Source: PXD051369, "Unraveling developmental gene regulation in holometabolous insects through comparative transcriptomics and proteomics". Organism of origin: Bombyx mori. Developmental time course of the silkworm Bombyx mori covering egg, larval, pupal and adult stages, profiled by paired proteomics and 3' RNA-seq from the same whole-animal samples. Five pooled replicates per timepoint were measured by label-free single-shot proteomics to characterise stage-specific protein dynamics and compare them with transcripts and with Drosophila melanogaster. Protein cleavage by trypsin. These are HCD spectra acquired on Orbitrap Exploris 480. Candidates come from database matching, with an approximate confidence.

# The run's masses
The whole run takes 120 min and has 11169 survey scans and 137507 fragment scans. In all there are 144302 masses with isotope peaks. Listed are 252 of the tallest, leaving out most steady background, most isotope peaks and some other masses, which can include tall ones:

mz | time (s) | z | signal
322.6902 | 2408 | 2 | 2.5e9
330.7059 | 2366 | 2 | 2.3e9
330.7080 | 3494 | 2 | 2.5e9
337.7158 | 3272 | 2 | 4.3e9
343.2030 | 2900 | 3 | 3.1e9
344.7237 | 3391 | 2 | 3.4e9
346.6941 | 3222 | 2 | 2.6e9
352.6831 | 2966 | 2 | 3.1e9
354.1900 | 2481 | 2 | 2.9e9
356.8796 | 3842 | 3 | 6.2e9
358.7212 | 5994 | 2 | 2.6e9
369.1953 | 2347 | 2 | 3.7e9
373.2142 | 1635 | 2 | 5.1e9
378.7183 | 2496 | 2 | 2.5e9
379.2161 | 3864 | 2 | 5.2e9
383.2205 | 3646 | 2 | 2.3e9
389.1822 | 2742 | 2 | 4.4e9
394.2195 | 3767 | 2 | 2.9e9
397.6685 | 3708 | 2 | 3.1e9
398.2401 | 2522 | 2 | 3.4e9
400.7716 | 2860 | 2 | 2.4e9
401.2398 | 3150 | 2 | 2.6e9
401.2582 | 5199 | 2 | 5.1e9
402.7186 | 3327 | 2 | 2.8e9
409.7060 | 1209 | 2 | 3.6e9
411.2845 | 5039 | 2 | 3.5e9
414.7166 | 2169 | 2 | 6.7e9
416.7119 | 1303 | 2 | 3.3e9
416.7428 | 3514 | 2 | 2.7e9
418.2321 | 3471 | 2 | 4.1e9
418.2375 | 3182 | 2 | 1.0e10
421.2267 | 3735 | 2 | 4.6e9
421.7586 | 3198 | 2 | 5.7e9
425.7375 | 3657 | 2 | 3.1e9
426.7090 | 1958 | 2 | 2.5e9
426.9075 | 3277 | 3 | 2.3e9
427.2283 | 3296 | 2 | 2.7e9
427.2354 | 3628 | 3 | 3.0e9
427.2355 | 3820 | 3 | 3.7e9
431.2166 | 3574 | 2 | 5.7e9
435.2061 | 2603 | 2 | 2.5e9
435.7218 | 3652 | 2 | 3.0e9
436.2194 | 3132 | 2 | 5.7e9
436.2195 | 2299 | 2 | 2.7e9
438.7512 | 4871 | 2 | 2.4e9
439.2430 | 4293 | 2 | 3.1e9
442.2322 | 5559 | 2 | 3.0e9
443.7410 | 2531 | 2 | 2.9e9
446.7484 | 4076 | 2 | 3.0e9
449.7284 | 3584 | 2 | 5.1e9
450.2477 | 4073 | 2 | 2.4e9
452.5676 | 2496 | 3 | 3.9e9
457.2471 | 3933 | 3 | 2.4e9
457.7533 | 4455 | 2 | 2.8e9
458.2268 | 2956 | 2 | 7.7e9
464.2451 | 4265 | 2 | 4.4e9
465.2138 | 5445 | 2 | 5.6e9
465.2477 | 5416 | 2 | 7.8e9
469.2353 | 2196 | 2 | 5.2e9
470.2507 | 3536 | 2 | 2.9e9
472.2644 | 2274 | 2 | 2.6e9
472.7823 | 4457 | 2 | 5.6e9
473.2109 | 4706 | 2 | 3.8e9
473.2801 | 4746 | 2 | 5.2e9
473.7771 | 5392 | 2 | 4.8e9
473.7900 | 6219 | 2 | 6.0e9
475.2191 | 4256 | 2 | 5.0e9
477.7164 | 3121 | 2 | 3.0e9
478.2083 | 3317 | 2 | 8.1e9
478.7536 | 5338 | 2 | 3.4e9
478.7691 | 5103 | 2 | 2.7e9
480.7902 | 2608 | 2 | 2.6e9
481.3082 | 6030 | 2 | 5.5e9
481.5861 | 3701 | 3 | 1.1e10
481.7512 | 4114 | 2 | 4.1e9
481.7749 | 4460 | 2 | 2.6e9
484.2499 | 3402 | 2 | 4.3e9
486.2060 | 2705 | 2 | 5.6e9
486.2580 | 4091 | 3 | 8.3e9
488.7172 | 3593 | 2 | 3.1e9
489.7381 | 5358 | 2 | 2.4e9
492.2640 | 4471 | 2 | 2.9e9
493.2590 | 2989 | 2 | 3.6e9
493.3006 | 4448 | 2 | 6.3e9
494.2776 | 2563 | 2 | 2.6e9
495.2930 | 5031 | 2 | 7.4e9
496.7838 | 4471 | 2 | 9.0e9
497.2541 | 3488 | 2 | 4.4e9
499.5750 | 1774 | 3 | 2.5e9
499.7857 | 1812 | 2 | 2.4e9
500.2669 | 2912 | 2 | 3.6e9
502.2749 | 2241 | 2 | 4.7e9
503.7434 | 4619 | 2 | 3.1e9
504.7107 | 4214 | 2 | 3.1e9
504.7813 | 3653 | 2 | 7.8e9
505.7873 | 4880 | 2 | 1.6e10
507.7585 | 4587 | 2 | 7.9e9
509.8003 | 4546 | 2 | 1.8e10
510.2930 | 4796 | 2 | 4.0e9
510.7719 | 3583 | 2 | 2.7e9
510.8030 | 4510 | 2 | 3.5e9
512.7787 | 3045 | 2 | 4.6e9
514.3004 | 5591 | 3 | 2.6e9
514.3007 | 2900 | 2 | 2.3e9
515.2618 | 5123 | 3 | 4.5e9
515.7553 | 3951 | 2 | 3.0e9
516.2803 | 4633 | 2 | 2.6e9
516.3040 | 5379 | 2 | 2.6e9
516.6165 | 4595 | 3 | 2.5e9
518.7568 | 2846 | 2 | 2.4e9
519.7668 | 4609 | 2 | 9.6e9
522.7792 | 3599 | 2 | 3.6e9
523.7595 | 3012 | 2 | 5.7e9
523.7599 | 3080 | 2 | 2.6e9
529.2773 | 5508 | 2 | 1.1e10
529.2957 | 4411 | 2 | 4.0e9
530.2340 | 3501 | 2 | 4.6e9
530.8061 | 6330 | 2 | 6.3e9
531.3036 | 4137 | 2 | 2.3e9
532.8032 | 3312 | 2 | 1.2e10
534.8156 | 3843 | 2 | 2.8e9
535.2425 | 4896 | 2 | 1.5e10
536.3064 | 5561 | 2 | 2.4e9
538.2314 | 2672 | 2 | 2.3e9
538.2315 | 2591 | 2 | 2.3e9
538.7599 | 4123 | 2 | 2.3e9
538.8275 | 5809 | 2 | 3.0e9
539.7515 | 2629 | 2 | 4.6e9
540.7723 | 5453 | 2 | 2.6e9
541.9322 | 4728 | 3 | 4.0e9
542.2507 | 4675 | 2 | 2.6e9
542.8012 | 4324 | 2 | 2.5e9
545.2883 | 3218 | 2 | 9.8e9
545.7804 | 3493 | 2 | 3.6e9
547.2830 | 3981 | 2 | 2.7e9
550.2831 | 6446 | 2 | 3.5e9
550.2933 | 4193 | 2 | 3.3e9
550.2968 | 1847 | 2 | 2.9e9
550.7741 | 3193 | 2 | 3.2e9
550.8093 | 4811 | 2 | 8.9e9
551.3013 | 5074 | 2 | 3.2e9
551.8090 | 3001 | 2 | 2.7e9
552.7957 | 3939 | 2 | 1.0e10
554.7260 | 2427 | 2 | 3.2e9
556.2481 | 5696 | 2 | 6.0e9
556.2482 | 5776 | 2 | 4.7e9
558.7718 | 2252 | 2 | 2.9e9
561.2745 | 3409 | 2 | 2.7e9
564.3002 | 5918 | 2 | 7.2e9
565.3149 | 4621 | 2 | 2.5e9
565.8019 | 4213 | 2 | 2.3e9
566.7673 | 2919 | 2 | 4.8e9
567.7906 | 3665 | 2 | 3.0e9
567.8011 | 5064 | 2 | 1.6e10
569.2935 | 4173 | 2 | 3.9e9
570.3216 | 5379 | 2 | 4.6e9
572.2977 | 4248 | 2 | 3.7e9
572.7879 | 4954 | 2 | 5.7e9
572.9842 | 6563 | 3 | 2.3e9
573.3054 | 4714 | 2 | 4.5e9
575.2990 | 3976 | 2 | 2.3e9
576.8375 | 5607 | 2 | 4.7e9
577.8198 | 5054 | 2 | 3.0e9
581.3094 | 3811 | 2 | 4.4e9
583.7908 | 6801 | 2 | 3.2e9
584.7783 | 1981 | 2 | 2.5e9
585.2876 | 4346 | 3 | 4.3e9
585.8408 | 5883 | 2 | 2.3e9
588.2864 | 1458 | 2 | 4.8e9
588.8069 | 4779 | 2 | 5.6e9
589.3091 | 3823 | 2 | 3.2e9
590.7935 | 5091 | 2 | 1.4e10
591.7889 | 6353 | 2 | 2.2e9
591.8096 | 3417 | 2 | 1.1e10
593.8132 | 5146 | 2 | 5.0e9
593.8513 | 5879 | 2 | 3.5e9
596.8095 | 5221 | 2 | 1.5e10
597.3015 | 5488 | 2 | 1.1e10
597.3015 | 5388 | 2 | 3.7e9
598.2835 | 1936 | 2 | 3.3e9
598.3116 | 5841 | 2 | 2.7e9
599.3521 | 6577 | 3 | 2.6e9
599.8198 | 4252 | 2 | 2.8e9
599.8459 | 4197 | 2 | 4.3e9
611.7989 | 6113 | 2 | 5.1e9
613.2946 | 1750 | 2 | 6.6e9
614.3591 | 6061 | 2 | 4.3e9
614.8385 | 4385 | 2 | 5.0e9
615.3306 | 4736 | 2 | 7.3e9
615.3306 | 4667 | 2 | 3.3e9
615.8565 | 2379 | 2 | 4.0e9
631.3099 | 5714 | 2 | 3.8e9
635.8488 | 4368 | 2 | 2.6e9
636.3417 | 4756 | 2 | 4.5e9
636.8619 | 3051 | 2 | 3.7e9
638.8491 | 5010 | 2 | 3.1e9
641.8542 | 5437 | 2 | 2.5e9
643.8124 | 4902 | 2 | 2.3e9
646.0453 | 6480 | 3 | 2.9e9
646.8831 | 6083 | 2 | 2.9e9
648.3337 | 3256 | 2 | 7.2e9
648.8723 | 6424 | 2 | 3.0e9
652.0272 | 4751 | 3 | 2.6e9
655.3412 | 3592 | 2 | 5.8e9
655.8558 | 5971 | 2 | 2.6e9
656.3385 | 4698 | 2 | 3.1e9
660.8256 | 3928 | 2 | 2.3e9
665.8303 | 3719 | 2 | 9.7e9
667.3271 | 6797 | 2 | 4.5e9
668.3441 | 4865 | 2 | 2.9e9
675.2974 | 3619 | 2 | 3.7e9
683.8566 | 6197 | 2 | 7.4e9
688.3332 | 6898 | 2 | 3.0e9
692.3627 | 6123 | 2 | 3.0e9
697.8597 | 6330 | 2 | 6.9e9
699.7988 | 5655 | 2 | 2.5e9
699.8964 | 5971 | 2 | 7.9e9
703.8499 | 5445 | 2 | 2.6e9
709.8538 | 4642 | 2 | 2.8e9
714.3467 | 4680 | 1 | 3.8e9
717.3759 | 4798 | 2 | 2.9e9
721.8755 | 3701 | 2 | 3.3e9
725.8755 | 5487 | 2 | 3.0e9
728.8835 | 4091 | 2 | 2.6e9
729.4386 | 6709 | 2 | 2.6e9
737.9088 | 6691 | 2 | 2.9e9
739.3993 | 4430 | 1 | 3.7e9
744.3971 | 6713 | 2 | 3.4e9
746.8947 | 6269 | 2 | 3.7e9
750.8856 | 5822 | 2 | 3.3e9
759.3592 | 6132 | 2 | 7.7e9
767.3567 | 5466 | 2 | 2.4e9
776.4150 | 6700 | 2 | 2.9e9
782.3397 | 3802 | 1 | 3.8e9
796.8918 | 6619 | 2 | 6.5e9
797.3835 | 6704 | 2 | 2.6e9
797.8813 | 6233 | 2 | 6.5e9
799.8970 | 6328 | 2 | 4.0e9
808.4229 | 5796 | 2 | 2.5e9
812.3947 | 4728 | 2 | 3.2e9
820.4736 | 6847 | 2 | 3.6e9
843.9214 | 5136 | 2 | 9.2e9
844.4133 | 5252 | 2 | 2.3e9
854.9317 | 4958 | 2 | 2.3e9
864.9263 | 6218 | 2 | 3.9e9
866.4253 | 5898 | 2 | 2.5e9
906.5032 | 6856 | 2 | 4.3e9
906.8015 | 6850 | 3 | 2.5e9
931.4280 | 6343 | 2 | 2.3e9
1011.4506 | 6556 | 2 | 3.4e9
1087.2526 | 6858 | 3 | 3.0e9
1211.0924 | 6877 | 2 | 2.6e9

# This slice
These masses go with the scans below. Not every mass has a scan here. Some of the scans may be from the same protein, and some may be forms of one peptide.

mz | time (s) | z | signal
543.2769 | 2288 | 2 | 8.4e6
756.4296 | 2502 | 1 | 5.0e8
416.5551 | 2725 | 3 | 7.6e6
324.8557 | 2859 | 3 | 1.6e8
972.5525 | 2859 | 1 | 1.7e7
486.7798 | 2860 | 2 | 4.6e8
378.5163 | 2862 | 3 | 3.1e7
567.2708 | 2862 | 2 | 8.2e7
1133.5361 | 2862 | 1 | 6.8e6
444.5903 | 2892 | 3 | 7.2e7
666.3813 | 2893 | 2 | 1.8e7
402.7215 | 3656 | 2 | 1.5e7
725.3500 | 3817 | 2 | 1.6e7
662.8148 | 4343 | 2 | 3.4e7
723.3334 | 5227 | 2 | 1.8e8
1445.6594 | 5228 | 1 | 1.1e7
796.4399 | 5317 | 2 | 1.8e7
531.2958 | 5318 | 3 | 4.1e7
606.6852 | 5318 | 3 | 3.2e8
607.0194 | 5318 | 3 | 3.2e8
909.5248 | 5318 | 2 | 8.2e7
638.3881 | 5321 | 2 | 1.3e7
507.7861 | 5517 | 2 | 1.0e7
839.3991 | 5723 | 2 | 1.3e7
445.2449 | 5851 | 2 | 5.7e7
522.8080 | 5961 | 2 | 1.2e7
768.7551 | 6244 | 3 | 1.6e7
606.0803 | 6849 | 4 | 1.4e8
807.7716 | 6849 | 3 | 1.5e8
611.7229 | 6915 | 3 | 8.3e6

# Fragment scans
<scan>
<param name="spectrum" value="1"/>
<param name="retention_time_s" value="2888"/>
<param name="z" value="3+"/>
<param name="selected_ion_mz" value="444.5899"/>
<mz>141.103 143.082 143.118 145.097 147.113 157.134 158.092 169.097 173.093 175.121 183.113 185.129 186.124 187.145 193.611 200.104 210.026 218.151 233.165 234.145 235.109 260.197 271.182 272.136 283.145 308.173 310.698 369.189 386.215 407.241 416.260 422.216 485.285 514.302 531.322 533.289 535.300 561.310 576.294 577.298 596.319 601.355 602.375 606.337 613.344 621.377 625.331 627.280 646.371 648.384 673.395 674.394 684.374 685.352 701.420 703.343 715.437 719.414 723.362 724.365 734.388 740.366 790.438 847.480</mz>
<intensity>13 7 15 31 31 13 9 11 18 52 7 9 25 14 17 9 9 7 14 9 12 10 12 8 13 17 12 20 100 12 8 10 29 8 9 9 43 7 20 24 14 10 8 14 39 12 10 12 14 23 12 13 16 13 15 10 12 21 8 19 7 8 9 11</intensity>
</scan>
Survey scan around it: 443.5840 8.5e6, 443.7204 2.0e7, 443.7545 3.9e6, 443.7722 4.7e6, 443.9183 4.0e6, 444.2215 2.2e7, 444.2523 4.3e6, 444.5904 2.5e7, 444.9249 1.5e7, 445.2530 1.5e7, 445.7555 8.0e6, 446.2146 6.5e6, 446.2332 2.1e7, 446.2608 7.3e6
Labelled peaks: 175.121 (y1), 386.215 (y3), 193.611 (y3 2+), 485.285 (y4), 613.344 (y5), 684.374 (y6), 308.173 (b3), 407.241 (b4), 535.300 (b5), 648.384 (b6), 847.480 (b8), 158.092 (y1-NH3), 272.136 (y2-NH3), 369.189 (y3-NH3), 596.319 (y5-NH3), 143.118 (a2), 157.134 (IA-CO internal), 185.129 (IA internal), 200.104 (AQ internal), 422.216 (GHVQ internal)
Sequence: IGHVQIAQVPNR, 99%
From: Putative hydroxypyruvate isomerase (hyi, B0FPE7)

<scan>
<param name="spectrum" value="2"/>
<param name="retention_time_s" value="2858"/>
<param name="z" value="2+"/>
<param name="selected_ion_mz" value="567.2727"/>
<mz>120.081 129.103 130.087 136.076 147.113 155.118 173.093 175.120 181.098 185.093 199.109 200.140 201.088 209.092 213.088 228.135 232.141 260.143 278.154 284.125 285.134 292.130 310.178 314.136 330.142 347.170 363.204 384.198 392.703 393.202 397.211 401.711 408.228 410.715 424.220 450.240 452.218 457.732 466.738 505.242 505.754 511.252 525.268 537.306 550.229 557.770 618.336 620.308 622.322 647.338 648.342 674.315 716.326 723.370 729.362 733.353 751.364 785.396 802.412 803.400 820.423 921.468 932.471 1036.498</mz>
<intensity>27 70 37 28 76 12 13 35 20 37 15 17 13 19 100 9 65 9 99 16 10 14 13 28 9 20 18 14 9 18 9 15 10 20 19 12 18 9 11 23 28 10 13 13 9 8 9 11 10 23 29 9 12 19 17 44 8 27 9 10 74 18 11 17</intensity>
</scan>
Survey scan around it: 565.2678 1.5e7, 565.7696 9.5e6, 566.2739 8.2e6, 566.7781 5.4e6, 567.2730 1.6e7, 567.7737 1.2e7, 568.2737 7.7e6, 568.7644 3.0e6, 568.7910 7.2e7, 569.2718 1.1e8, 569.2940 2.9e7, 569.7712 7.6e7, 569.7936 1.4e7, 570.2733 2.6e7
Labelled peaks: 147.113 (y1), 310.178 (y2), 424.220 (y3), 537.306 (y4), 723.370 (y6), 820.423 (y7), 410.715 (y7 2+), 921.468 (y8), 1036.498 (y9), 213.088 (b2), 314.136 (b3), 129.103 (y1-H2O), 130.087 (y1-NH3), 648.342 (y5-H2O), 802.412 (y7-H2O), 803.400 (y7-NH3), 401.711 (y7-H2O 2+), 185.093 (a2), 284.125 (PGE internal), 397.211 (PGEI internal), 511.252 (PGEIN internal), 674.315 (PGEINY internal), 136.076 (Imm-Y)
Sequence: PDTPGEINYK, 90%
From: Putative hydroxypyruvate isomerase (hyi, B0FPE7)

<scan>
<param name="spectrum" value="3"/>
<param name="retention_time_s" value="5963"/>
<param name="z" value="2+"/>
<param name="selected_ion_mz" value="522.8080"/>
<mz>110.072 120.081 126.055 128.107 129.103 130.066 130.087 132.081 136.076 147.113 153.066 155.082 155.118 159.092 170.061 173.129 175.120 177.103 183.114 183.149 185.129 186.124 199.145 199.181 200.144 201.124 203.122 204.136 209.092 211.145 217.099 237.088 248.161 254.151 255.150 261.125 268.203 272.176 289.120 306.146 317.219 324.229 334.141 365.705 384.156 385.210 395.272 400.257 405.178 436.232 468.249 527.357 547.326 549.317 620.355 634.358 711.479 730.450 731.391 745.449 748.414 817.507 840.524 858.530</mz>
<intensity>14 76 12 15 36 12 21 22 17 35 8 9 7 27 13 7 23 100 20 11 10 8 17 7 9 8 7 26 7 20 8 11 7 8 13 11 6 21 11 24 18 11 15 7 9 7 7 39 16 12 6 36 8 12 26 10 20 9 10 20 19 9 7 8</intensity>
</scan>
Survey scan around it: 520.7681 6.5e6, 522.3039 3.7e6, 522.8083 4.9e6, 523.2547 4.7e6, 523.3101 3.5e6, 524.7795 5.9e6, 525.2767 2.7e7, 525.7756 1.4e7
Labelled peaks: 147.113 (y1), 248.161 (y2), 745.449 (y7), 858.530 (y8), 129.103 (y1-H2O), 130.087 (y1-NH3), 840.524 (y8-H2O), 272.176 (a2), 159.092 (Imm-W)
Sequence: WLALEALTK, 90%
From: receptor protein-tyrosine kinase (A0A8R1WP03)

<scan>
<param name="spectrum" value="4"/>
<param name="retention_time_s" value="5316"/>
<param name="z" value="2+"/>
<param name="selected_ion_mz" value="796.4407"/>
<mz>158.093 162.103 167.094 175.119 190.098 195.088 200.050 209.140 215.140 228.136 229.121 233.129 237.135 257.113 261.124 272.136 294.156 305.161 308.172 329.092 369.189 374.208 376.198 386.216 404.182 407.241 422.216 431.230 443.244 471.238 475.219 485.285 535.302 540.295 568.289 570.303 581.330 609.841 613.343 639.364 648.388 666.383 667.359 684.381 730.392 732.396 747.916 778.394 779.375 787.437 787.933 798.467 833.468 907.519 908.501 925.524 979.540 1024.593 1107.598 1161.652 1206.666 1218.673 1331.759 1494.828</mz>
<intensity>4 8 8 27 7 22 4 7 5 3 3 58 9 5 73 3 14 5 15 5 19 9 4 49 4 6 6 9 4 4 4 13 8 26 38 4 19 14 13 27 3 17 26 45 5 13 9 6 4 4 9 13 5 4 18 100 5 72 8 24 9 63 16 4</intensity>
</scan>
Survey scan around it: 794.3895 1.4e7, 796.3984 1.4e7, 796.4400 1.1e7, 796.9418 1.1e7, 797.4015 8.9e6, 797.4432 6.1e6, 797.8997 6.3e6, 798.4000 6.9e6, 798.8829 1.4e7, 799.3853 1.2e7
Against scan 1, the neutral mass is about 260.12 Da heavier. The peaks in common include scan 1's y1, y3, y4, y5 and y6. Shifted by that mass: scan 1's b3 to 568.289 (b5 here), b4 to 667.359 (b6 here), b6 to 908.501 (b8 here), b8 to 1107.598 (b10 here).
Labelled peaks: 175.119 (y1), 386.216 (y3), 485.285 (y4), 613.343 (y5), 684.381 (y6), 925.524 (y8), 1024.593 (y9), 1161.652 (y10), 581.330 (y10 2+), 1218.673 (y11), 609.841 (y11 2+), 1331.759 (y12), 666.383 (y12 2+), 1494.828 (y13), 747.916 (y13 2+), 261.124 (b2), 374.208 (b3), 431.230 (b4), 568.289 (b5), 667.359 (b6), 908.501 (b8), 979.540 (b9), 1107.598 (b10), 1206.666 (b11), 158.093 (y1-NH3), 272.136 (y2-NH3), 369.189 (y3-NH3), 778.394 (b7-NH3), 233.129 (a2), 540.295 (a5), 639.364 (a6), 787.437 (precursor-H2O 2+), 787.933 (precursor-NH3 2+), 167.094 (GH-CO internal), 195.088 (GH internal), 209.140 (HV-CO internal), 228.136 (VQ internal), 237.135 (HV internal), 294.156 (GHV internal), 308.172 (IGH internal), 407.241 (IGHV internal), 422.216 (GHVQ internal), 471.238 (YIGH internal)
Sequence: PYIGHVQIAQVPNR, 99%
From: Putative hydroxypyruvate isomerase (hyi, B0FPE7)

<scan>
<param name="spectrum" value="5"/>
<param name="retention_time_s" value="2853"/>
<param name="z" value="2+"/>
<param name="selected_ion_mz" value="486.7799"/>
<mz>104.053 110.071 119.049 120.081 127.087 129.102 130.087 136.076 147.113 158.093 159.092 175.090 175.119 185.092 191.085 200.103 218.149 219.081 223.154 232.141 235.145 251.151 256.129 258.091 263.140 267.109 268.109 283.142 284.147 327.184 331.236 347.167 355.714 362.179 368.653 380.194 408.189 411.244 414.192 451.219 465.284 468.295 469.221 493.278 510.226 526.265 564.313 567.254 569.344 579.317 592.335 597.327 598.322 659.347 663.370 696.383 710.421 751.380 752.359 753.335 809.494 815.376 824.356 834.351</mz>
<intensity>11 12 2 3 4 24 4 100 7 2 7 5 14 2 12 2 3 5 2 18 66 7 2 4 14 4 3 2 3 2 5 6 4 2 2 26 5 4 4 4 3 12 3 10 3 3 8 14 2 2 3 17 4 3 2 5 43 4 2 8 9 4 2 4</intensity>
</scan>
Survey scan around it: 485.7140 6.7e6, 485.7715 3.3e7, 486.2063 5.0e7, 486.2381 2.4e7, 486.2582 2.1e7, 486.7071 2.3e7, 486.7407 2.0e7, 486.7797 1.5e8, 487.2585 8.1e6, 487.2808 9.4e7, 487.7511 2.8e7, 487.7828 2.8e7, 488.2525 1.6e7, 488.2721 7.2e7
Labelled peaks: 147.113 (y1), 218.149 (y2), 331.236 (y3), 468.295 (y4), 710.421 (y6), 355.714 (y6 2+), 809.494 (y7), 263.140 (b2), 129.102 (y1-H2O), 130.087 (y1-NH3), 235.145 (a2), 223.154 (HL-CO internal), 251.151 (HL internal), 267.109 (EH internal), 380.194 (LEH internal), 493.278 (LEHL internal), 110.071 (Imm-H), 136.076 (Imm-Y)
Sequence: YVLEHLAK, 99%
From: Putative hydroxypyruvate isomerase (hyi, B0FPE7)

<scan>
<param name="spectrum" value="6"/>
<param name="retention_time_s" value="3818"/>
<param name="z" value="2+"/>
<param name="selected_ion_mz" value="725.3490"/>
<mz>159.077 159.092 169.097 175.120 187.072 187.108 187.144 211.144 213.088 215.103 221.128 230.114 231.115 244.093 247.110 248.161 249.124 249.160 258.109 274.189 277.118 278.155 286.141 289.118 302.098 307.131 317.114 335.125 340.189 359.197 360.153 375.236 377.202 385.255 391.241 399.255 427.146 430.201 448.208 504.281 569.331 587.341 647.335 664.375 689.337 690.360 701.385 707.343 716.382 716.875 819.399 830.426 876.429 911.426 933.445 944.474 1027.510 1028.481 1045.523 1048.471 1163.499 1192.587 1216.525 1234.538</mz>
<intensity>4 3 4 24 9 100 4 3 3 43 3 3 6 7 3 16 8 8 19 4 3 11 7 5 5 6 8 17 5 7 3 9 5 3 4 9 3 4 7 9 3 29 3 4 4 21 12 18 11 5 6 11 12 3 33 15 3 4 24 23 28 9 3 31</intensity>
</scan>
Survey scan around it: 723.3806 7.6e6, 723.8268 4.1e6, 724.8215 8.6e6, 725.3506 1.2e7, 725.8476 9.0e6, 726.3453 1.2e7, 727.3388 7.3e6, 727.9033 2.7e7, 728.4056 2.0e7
Labelled peaks: 248.161 (y2), 377.202 (y3), 587.341 (y5), 701.385 (y6), 830.426 (y7), 944.474 (y8), 1045.523 (y9), 1192.587 (y10), 258.109 (b3), 359.197 (y3-H2O), 569.331 (y5-H2O), 1027.510 (y9-H2O), 230.114 (a3), 340.189 (PLE internal)
Sequence: GAEFTNENPLETK, 99%
From: Sodium/potassium-transporting ATPase subunit alpha (A0A8R2G9W1)

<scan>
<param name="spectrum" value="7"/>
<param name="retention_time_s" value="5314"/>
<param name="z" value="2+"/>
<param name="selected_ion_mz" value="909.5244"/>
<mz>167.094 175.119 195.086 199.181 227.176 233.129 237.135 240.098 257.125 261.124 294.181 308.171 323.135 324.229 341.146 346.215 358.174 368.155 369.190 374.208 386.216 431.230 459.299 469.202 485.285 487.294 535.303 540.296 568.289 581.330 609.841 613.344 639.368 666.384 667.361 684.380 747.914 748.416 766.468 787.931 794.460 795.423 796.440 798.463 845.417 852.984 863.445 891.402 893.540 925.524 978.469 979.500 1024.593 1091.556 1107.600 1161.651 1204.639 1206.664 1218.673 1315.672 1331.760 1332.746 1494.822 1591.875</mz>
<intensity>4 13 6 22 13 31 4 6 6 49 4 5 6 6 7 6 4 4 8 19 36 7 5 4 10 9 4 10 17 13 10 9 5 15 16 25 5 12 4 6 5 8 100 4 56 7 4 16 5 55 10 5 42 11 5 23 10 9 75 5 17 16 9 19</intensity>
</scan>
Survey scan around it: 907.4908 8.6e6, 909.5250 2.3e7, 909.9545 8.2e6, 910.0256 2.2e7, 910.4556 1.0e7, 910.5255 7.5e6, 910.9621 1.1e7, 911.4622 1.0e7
Relative to scan 4, this peptide measures about 226.17 Da heavier. The two peak together, so the shorter may have broken off the longer in the ion source. The peaks in common include that scan's y10, y10 2+, y11, y11 2+, y12, y12 2+, y13 and y13 2+. Moved by the same mass: that scan's b2 to 487.294 (b4 here), b5 to 794.460 (b7 here).
Labelled peaks: 175.119 (y1), 386.216 (y3), 485.285 (y4), 613.344 (y5), 684.380 (y6), 925.524 (y8), 1024.593 (y9), 1161.651 (y10), 581.330 (y10 2+), 1218.673 (y11), 609.841 (y11 2+), 1331.760 (y12), 666.384 (y12 2+), 1494.822 (y13), 747.914 (y13 2+), 1591.875 (y14), 796.440 (y14 2+), 852.984 (y15 2+), 227.176 (b2), 324.229 (b3), 487.294 (b4), 794.460 (b7), 369.190 (y3-NH3), 787.931 (y14-NH3 2+), 199.181 (a2), 459.299 (a4), 766.468 (a7), 233.129 (PY-CO internal), 237.135 (HV internal), 261.124 (PY internal), 308.171 (IGH internal), 374.208 (LPY internal), 431.230 (PYIG internal), 568.289 (PYIGH internal), 667.361 (PYIGHV internal)
Sequence: LLPYIGHVQIAQVPNR, 99%
From: Putative hydroxypyruvate isomerase (hyi, B0FPE7)

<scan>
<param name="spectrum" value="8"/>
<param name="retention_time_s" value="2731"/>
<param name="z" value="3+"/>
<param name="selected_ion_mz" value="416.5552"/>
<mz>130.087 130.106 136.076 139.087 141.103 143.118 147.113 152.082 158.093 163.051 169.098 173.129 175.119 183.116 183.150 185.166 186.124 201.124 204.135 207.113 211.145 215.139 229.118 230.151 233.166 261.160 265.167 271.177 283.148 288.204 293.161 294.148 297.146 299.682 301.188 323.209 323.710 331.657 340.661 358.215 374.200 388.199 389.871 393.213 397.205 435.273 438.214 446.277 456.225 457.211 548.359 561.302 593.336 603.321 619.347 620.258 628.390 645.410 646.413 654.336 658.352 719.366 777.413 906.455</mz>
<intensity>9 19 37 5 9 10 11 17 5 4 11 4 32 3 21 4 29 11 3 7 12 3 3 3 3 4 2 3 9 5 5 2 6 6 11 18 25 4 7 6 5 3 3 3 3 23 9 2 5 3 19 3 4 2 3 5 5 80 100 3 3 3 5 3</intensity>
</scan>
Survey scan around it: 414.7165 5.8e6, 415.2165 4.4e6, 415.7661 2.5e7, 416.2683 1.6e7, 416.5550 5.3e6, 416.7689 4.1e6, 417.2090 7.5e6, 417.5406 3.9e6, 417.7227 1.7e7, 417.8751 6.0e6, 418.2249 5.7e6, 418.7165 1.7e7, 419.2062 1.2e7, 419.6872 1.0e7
Labelled peaks: 175.119 (y1), 619.347 (y5), 777.413 (y7), 906.455 (y8), 229.118 (b2), 158.093 (y1-NH3), 201.124 (a2)
Sequence: LDIESAGHLHR, 85%; another sequence or form, 15%
From: RNB domain-containing protein (A0A8R2DMQ5)

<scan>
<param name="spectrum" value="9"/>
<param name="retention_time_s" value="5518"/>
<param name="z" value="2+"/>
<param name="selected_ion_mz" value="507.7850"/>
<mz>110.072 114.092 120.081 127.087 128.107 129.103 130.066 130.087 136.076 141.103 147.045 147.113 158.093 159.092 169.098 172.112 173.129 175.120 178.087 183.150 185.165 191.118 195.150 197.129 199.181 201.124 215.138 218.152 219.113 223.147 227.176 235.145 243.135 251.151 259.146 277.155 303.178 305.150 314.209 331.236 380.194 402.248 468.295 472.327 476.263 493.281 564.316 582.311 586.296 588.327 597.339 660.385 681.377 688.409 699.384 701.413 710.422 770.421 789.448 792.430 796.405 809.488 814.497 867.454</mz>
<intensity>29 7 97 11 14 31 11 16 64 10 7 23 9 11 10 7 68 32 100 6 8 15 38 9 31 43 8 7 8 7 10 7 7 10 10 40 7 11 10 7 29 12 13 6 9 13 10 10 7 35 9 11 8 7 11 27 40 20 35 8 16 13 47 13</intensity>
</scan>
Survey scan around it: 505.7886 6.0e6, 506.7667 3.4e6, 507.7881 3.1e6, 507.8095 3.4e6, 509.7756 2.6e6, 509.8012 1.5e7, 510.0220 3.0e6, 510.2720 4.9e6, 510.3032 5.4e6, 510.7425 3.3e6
Against scan 5, the neutral mass is about 42.01 Da heavier. Shared peaks include that scan's y1, y2, y3, y4, y6 and y7. Moved by the same mass: that scan's b2 to 305.150.
Labelled peaks: 147.113 (y1), 218.152 (y2), 331.236 (y3), 468.295 (y4), 597.339 (y5), 710.422 (y6), 809.488 (y7), 305.150 (b2), 129.103 (y1-H2O), 130.087 (y1-NH3), 201.124 (y2-NH3), 314.209 (y3-NH3), 178.087 (a1), 277.155 (a2), 380.194 (LEH internal), 493.281 (LEHL internal), 110.072 (Imm-H), 136.076 (Imm-Y)
Sequence: [+42.0106]-YVLEHLAK, 85%; another sequence or form, 15%
From: Putative hydroxypyruvate isomerase (hyi, B0FPE7)

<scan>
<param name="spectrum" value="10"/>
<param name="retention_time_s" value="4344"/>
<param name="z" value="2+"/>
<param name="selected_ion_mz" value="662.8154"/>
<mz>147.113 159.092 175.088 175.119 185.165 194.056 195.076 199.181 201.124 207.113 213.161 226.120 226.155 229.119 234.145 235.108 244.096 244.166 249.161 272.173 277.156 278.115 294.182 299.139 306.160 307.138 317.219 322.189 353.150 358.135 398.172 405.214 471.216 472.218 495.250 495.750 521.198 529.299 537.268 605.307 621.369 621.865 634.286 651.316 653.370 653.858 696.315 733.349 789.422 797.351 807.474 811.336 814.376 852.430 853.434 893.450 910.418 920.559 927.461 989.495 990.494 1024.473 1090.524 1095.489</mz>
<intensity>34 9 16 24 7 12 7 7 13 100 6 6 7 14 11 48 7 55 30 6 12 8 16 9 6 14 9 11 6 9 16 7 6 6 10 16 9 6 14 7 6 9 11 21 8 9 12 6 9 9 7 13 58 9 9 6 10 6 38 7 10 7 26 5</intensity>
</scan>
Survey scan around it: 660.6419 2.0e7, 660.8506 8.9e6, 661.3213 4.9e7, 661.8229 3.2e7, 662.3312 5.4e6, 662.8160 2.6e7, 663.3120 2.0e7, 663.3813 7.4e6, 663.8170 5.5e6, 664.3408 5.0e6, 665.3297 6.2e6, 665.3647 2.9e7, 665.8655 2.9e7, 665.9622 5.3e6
Labelled peaks: none
Sequence: no peptide assigned

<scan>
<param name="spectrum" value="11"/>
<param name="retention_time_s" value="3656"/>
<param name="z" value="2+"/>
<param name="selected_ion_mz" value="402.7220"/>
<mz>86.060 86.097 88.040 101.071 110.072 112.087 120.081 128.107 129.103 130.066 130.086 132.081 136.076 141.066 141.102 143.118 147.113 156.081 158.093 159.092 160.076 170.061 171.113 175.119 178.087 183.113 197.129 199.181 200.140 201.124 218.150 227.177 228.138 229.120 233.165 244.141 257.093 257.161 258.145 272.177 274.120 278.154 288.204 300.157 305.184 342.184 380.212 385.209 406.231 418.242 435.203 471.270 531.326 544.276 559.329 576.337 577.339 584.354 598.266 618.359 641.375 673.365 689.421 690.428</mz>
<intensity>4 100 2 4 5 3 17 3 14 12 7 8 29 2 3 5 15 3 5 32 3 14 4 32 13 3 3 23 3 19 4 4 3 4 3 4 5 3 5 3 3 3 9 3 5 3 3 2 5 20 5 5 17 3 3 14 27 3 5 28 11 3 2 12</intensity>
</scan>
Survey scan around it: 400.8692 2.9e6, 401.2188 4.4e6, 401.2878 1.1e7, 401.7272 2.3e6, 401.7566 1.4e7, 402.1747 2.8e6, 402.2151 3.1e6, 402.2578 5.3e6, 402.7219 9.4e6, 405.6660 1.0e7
Labelled peaks: 175.119 (y1), 418.242 (y4), 531.326 (y5), 618.359 (y6), 274.120 (b2), 158.093 (y1-NH3), 257.161 (y2-NH3), 258.145 (SIG internal), 86.097 (Imm-L/I), 112.087 (Imm-R-NH3), 159.092 (Imm-W)
Sequence: WSIGSVR, 98%
From: Uncharacterized protein (101741636, A0A8R2HNV0)
Likely interfering peptide: LLGLTGTK/2 at m/z 401.76, with 147.113 (y1), 227.177 (b2), 305.184 (y3), 406.231 (y4), 576.337 (y6), 689.421 (y7)

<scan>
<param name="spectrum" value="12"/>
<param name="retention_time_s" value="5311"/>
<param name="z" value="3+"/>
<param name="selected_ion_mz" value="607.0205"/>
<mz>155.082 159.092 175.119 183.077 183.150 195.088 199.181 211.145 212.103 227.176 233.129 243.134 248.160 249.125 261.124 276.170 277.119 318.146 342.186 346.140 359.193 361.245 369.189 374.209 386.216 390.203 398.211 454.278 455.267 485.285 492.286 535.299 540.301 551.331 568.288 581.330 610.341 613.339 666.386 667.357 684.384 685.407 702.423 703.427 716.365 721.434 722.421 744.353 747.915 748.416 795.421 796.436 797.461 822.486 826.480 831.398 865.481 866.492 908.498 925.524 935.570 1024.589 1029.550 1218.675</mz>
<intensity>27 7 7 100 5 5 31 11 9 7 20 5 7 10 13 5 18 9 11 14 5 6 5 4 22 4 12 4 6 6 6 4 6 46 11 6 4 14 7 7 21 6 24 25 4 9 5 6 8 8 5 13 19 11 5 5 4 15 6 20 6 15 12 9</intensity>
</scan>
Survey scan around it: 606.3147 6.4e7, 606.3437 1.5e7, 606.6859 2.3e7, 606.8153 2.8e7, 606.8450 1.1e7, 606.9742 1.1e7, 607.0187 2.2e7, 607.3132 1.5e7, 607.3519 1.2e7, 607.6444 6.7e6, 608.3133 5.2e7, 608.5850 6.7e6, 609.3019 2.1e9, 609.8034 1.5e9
Labelled peaks: 175.119 (y1), 386.216 (y3), 485.285 (y4), 613.339 (y5), 684.384 (y6), 797.461 (y7), 925.524 (y8), 1024.589 (y9), 581.330 (y10 2+), 1218.675 (y11), 666.386 (y12 2+), 747.915 (y13 2+), 796.436 (y14 2+), 227.176 (b2), 369.189 (y3-NH3), 667.357 (y6-NH3), 908.498 (y8-NH3), 199.181 (a2), 374.209 (LPY internal), 568.288 (PYIGH internal), 748.416 (y13 2+ M+1)
Sequence: LLPYIGHVQIAQVPNR via the M+1 peak, 99%
From: Putative hydroxypyruvate isomerase (hyi, B0FPE7)

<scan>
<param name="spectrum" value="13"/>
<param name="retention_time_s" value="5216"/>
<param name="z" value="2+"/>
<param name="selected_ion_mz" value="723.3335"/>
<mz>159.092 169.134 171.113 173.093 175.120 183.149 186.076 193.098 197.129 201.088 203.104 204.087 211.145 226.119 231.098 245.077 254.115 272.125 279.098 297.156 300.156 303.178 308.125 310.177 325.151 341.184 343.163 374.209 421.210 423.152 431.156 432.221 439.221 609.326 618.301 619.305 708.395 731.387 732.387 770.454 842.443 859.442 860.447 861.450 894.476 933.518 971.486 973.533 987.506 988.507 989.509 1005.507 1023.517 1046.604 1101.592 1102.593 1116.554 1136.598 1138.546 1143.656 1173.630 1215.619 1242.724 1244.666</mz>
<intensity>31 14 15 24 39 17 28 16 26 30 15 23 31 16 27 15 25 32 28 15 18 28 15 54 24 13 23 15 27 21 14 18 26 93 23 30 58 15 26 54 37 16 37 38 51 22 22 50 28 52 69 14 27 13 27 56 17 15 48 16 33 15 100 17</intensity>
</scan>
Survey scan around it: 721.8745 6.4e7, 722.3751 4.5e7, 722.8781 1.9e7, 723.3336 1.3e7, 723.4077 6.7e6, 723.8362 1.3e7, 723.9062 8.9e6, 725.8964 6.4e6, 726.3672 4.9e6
Labelled peaks: 310.177 (y2), 439.221 (y3), 609.326 (y5), 708.395 (y6), 894.476 (y7), 1023.517 (y8), 1138.546 (y9), 308.125 (b3), 423.152 (b4), 421.210 (y3-H2O), 1005.507 (y8-H2O), 300.156 (GLE internal), 431.156 (DEW internal), 159.092 (Imm-W)
Sequence: SGYDEWVGLEYK, 99%
From: Putative hydroxypyruvate isomerase (hyi, B0FPE7)

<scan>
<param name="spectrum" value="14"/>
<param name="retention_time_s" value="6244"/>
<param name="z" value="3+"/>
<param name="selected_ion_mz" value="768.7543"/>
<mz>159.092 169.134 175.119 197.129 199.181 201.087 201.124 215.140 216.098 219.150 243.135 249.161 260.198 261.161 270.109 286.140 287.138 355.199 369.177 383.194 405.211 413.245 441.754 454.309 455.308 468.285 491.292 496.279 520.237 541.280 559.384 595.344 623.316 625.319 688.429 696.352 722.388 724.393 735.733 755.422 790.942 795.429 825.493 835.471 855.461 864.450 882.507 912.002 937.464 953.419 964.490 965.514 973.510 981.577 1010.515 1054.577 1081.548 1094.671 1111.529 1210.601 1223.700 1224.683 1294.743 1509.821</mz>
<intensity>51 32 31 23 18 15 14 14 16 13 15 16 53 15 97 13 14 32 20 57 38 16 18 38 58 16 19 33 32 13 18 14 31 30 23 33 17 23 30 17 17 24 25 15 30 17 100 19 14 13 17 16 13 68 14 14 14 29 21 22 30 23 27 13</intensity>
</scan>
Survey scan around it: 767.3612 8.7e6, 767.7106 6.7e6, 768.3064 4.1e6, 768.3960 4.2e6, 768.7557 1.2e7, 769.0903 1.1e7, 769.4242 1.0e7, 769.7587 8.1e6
Labelled peaks: 260.198 (y2), 559.384 (y5), 688.429 (y6), 825.493 (y7), 413.245 (y7 2+), 882.507 (y8), 441.754 (y8 2+), 981.577 (y9), 491.292 (y9 2+), 1094.671 (y10), 1223.700 (y11), 1294.743 (y12), 1509.821 (y14), 755.422 (y14 2+), 790.942 (y15 2+), 855.461 (y16 2+), 912.002 (y17 2+), 1054.577 (y20 2+), 735.733 (y21 3+), 197.129 (b2), 369.177 (b4), 595.344 (b6), 724.393 (b7), 795.429 (b8), 1010.515 (b10), 1081.548 (b11), 1210.601 (b12), 973.510 (b19 2+), 864.450 (b9-H2O), 964.490 (b19-H2O 2+), 169.134 (a2), 201.087 (EA internal), 201.124 (SL internal), 215.140 (LE-CO internal), 216.098 (SQ internal), 243.135 (LE internal), 270.109 (PGD internal), 286.140 (GDL internal), 287.138 (ASQ internal), 383.194 (PGDL internal), 496.279 (PGDLL internal), 625.319 (PGDLLE internal)
Sequence: VPGDLLEASQAEIVGHESLVLK, 75%; another sequence or form, 25%

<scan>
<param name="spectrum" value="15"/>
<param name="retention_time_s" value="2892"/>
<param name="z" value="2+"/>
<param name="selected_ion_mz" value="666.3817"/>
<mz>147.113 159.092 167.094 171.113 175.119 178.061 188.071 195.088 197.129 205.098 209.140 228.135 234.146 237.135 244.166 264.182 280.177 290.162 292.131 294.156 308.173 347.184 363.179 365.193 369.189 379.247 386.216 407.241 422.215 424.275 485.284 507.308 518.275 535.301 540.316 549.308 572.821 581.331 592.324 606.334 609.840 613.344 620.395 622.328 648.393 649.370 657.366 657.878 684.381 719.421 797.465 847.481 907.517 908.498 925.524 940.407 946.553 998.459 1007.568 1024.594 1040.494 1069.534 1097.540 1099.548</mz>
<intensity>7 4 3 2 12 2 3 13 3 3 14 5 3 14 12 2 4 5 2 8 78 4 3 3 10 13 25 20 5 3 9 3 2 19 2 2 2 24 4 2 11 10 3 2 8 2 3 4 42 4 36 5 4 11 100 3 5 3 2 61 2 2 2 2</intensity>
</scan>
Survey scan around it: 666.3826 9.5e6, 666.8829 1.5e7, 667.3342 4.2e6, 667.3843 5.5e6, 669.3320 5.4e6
Same neutral mass as scan 1, in a different charge state and at about the same time. Recurring here: scan 1's b4, b5, b8, y1, y3, y4, y5 and y6.
Labelled peaks: 175.119 (y1), 386.216 (y3), 485.284 (y4), 613.344 (y5), 684.381 (y6), 797.465 (y7), 925.524 (y8), 1024.594 (y9), 581.331 (y10 2+), 609.840 (y11 2+), 171.113 (b2), 308.173 (b3), 407.241 (b4), 535.301 (b5), 719.421 (b7), 847.481 (b8), 946.553 (b9), 369.189 (y3-NH3), 908.498 (y8-NH3), 1007.568 (y9-NH3), 572.821 (y10-NH3 2+), 290.162 (b3-H2O), 518.275 (b5-NH3), 280.177 (a3), 379.247 (a4), 507.308 (a5), 167.094 (GH-CO internal), 195.088 (GH internal), 197.129 (VP internal), 209.140 (HV-CO internal), 228.135 (VQ internal), 237.135 (HV internal), 294.156 (GHV internal), 365.193 (HVQ internal), 422.215 (GHVQ internal)
Sequence: IGHVQIAQVPNR, 99%
From: Putative hydroxypyruvate isomerase (hyi, B0FPE7)

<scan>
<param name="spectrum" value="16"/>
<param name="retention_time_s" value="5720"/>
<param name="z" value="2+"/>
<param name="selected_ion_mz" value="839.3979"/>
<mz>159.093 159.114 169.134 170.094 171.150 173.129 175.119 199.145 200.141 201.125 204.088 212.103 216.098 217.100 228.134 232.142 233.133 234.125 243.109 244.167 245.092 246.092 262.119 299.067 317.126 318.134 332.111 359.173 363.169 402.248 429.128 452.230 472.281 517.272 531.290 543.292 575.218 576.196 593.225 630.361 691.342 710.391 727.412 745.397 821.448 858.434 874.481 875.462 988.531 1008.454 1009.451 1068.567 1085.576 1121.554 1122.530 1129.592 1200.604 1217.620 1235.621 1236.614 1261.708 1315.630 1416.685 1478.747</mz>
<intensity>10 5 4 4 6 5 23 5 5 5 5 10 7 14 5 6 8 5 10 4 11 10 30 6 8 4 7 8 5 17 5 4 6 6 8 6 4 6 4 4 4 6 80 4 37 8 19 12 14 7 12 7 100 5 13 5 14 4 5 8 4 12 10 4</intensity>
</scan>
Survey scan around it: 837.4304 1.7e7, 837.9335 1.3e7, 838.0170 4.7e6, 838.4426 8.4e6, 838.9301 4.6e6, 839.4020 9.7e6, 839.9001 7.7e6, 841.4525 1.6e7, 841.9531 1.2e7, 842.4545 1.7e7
Labelled peaks: 175.119 (y1), 402.248 (y3), 517.272 (y4), 630.361 (y5), 727.412 (y6), 874.481 (y7), 988.531 (y8), 1085.576 (y9), 543.292 (y9 2+), 1200.604 (y10), 1315.630 (y11), 1416.685 (y12), 262.119 (b2), 363.169 (b3), 593.225 (b5), 710.391 (y6-NH3), 245.092 (b2-NH3), 575.218 (b5-H2O), 576.196 (b5-NH3), 234.125 (a2), 200.141 (NL-CO internal), 212.103 (PN internal), 216.098 (NT internal), 228.134 (NL internal), 332.111 (TDD internal), 359.173 (PNF internal)
Sequence: FNTDDPNFPLDNLR, 99%
From: Sodium/potassium-transporting ATPase subunit alpha (A0A8R2G9W1)

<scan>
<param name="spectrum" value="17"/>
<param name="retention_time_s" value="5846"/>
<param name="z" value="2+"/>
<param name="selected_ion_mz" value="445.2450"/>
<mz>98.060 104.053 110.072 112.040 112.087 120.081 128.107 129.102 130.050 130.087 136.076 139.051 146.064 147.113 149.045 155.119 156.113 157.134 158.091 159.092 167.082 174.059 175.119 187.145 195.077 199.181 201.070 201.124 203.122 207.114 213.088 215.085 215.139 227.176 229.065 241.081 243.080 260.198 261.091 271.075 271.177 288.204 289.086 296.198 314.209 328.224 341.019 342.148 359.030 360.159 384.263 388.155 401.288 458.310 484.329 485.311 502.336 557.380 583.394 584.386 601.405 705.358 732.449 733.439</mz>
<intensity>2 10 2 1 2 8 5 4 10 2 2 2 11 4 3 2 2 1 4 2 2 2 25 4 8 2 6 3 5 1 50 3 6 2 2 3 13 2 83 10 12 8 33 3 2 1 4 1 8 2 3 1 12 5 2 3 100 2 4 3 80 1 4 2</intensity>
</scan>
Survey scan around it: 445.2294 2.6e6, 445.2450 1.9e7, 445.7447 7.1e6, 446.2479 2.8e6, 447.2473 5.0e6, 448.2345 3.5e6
Labelled peaks: 175.119 (y1), 288.204 (y2), 401.288 (y3), 360.159 (b3), 158.091 (y1-NH3), 271.177 (y2-NH3), 384.263 (y3-NH3), 342.148 (b3-H2O), 104.053 (Imm-M), 112.087 (Imm-R-NH3)
Sequence: LMDELLR, 45%; GDDSLILR via the M+1 peak, 15%; another sequence or form, 40%
More than one sequence is compatible with the scan.
From: N-acetyltransferase domain-containing protein (A0A8R2AHL4), if the peptide is right

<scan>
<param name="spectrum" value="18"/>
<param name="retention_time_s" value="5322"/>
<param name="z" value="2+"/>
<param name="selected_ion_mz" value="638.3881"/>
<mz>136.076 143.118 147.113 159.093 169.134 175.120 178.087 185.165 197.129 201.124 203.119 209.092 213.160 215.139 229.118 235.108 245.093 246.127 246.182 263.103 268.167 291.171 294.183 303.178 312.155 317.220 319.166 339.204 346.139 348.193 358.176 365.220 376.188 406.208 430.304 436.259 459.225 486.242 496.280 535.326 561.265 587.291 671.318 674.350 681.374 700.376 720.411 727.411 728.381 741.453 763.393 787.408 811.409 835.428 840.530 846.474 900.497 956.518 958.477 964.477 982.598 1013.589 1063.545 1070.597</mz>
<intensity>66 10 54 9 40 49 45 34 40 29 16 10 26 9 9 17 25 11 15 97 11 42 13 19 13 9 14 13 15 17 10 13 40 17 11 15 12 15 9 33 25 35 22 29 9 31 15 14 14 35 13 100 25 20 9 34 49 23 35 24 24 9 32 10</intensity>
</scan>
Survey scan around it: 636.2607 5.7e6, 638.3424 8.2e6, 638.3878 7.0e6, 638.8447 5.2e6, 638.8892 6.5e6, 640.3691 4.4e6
Labelled peaks: 147.113 (y1), 246.182 (y2), 317.220 (y3), 430.304 (y4), 741.453 (y7), 840.530 (y8), 982.598 (y10), 294.183 (b3), 365.220 (b4), 436.259 (b5), 535.326 (b6), 846.474 (b9)
Sequence: PPVAAVPVDLAVK, 95%
From: Uncharacterized protein (101741636, A0A8R2HNV0)

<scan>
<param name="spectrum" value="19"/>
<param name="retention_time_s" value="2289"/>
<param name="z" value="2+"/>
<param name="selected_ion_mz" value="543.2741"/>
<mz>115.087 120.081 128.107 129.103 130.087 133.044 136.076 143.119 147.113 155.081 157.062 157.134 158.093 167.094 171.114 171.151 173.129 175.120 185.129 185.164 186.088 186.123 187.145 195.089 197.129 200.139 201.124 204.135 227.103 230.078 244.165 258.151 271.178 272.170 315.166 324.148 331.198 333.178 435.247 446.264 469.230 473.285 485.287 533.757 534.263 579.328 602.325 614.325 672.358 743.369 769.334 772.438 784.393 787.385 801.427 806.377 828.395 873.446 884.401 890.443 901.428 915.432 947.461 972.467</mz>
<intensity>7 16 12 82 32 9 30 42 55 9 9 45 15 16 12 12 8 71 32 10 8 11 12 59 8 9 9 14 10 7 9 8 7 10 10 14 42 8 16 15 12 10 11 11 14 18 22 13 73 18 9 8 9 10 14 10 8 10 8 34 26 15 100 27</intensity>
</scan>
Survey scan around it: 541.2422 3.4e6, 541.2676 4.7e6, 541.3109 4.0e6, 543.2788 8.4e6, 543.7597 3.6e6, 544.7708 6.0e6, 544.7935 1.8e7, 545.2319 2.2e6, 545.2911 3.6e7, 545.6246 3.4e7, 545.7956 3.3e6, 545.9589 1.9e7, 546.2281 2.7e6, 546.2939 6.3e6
Labelled peaks: 147.113 (y1), 204.135 (y2), 333.178 (y3), 446.264 (y4), 672.358 (y6), 787.385 (y7), 901.428 (y8), 972.467 (y9), 185.129 (b2), 129.103 (y1-H2O), 130.087 (y1-NH3), 186.123 (y2-H2O), 315.166 (y3-H2O), 884.401 (y8-NH3), 157.134 (a2), 271.178 (a3), 469.230 (PELE internal)
Sequence: IANDPELEGK, 90%
From: Uncharacterized protein (101741636, A0A8R2HNV0)

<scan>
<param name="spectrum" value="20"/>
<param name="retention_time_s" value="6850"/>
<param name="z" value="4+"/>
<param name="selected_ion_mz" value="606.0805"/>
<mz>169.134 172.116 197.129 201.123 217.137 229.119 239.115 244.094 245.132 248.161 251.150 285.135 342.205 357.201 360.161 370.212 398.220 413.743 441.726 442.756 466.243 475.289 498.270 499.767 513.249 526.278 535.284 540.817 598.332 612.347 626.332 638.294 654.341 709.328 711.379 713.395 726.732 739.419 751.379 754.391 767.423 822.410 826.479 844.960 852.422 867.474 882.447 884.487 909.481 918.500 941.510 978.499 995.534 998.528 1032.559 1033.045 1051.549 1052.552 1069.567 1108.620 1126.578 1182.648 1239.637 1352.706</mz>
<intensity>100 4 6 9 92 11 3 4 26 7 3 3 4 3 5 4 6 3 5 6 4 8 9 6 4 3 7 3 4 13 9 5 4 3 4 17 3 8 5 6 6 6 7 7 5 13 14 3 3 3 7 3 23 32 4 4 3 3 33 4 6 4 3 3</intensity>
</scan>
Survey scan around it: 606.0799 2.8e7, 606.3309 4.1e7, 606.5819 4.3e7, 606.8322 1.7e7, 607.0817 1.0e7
Labelled peaks: 248.161 (y2), 475.289 (y4), 612.347 (y5), 713.395 (y6), 357.201 (y6 2+), 826.479 (y7), 413.743 (y7 2+), 941.510 (y8), 998.528 (y9), 499.767 (y9 2+), 1069.567 (y10), 535.284 (y10 2+), 1182.648 (y11), 844.960 (y15 2+), 918.500 (y16 2+), 1032.559 (y18 2+), 245.132 (b2), 1051.549 (y10-H2O), 526.278 (y10-H2O 2+), 711.379 (y13-NH3 2+), 767.423 (y14-H2O 2+), 909.481 (y16-H2O 2+), 217.137 (a2), 201.123 (LD-CO internal), 229.119 (LD internal), 239.115 (TH internal), 244.094 (AGD internal), 251.150 (HL internal), 285.135 (FH internal), 342.205 (LDI internal), 360.161 (MLD internal), 370.212 (LQQ internal), 398.220 (IFH internal), 466.243 (ITHN internal), 513.249 (DIFH internal), 1052.552 (y10-H2O M+1)
Sequence: LMLDIFHLQQIAGDITHNITK, 99%
From: Putative hydroxypyruvate isomerase (hyi, B0FPE7)

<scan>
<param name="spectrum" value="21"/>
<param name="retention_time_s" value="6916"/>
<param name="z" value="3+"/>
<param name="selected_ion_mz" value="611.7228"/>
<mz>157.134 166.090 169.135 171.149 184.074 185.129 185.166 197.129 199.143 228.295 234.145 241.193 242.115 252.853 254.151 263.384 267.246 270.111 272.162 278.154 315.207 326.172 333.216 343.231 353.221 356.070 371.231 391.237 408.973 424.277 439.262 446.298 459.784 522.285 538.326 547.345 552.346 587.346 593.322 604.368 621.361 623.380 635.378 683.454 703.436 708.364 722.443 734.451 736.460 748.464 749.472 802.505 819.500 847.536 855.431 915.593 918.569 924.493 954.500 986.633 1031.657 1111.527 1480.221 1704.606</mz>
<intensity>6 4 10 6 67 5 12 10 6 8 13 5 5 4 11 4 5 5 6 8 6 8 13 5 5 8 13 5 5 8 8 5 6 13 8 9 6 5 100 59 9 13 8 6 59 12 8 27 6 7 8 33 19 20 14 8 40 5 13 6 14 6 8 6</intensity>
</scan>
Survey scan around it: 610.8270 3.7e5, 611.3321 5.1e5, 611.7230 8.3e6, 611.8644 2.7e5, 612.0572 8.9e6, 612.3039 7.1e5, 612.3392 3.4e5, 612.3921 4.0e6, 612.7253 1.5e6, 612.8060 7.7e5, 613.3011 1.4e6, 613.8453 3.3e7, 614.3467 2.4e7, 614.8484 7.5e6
Labelled peaks: 234.145 (y2), 333.216 (y3), 446.298 (y4), 547.345 (y5), 604.368 (y6), 703.436 (y7), 802.505 (y8), 915.593 (y9), 986.633 (y10), 197.129 (b2), 621.361 (b6), 734.451 (b7), 847.536 (b8), 918.569 (b9), 1031.657 (b10), 315.207 (y3-H2O), 587.346 (y6-NH3), 169.135 (a2), 157.134 (LA-CO internal), 171.149 (VV-CO internal), 185.129 (LA internal), 199.143 (VV internal), 254.151 (GTL-H2O internal), 272.162 (GTL internal), 326.172 (PVE internal), 371.231 (VGTL internal), 623.380 (PVELLA internal), 635.378 (PVPVEL internal)
Sequence: VPVPVELLAIVVGTLVSK, 99%
From: STAS domain-containing protein (A0A8R2DMR9)

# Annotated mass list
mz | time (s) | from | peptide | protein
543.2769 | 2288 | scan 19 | IANDPELEGK | Uncharacterized protein (A0A8R2HNV0)
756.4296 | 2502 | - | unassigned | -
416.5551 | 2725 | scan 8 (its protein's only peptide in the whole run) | LDIESAGHLHR | RNB domain-containing protein (A0A8R2DMQ5) (rests on one peptide)
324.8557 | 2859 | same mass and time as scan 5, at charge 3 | YVLEHLAK | hyi
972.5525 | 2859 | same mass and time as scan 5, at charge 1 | YVLEHLAK | hyi
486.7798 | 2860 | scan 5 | YVLEHLAK | hyi
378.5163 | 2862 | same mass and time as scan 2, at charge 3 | PDTPGEINYK | hyi
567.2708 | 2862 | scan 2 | PDTPGEINYK | hyi
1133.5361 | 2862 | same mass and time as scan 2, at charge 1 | PDTPGEINYK | hyi
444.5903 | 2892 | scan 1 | IGHVQIAQVPNR | hyi
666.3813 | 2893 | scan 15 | IGHVQIAQVPNR | hyi
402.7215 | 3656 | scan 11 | WSIGSVR | Uncharacterized protein (A0A8R2HNV0)
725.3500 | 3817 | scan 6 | GAEFTNENPLETK | Sodium/potassium-transporting ATPase subunit alpha (A0A8R2G9W1)
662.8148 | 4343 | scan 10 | unassigned | -
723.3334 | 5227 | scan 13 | SGYDEWVGLEYK | hyi
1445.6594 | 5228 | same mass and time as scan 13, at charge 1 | SGYDEWVGLEYK | hyi
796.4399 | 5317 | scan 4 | PYIGHVQIAQVPNR | hyi
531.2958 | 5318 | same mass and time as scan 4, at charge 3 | PYIGHVQIAQVPNR | hyi
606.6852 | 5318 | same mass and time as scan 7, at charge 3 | LLPYIGHVQIAQVPNR | hyi
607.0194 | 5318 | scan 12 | LLPYIGHVQIAQVPNR via the M+1 peak | hyi
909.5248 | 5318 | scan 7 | LLPYIGHVQIAQVPNR | hyi
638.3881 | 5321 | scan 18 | PPVAAVPVDLAVK | Uncharacterized protein (A0A8R2HNV0)
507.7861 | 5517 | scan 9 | [+42.0106]-YVLEHLAK | hyi
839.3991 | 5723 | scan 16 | FNTDDPNFPLDNLR | Sodium/potassium-transporting ATPase subunit alpha (A0A8R2G9W1)
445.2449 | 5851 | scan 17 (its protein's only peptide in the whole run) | LMDELLR (only a guess) | N-acetyltransferase domain-containing protein (A0A8R2AHL4), if the peptide is right (rests on one peptide)
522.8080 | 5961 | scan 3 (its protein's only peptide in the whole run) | WLALEALTK | receptor protein-tyrosine kinase (A0A8R1WP03) (rests on one peptide)
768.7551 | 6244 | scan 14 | VPGDLLEASQAEIVGHESLVLK (uncertain) | -
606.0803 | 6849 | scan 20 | LMLDIFHLQQIAGDITHNITK | hyi
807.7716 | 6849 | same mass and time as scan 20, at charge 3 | LMLDIFHLQQIAGDITHNITK | hyi
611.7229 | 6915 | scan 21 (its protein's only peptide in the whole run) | VPVPVELLAIVVGTLVSK | STAS domain-containing protein (A0A8R2DMR9) (rests on one peptide)

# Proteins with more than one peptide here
- Scans 1, 2, 4, 5, 7, 9, 12, 13, 15 and 20: 7 peptides of Putative hydroxypyruvate isomerase (hyi, B0FPE7). These scans cover residues 173-209 and 212-241 of its 260 residues.
- Scans 6 and 16: 2 peptides of Sodium/potassium-transporting ATPase subunit alpha (A0A8R2G9W1). These scans cover residues 246-258 and 589-602 of its 1041 residues.
- Scans 11, 18 and 19: 3 peptides of Uncharacterized protein (101741636, A0A8R2HNV0). These scans cover residues 2-14 and 39-55 of its 346 residues.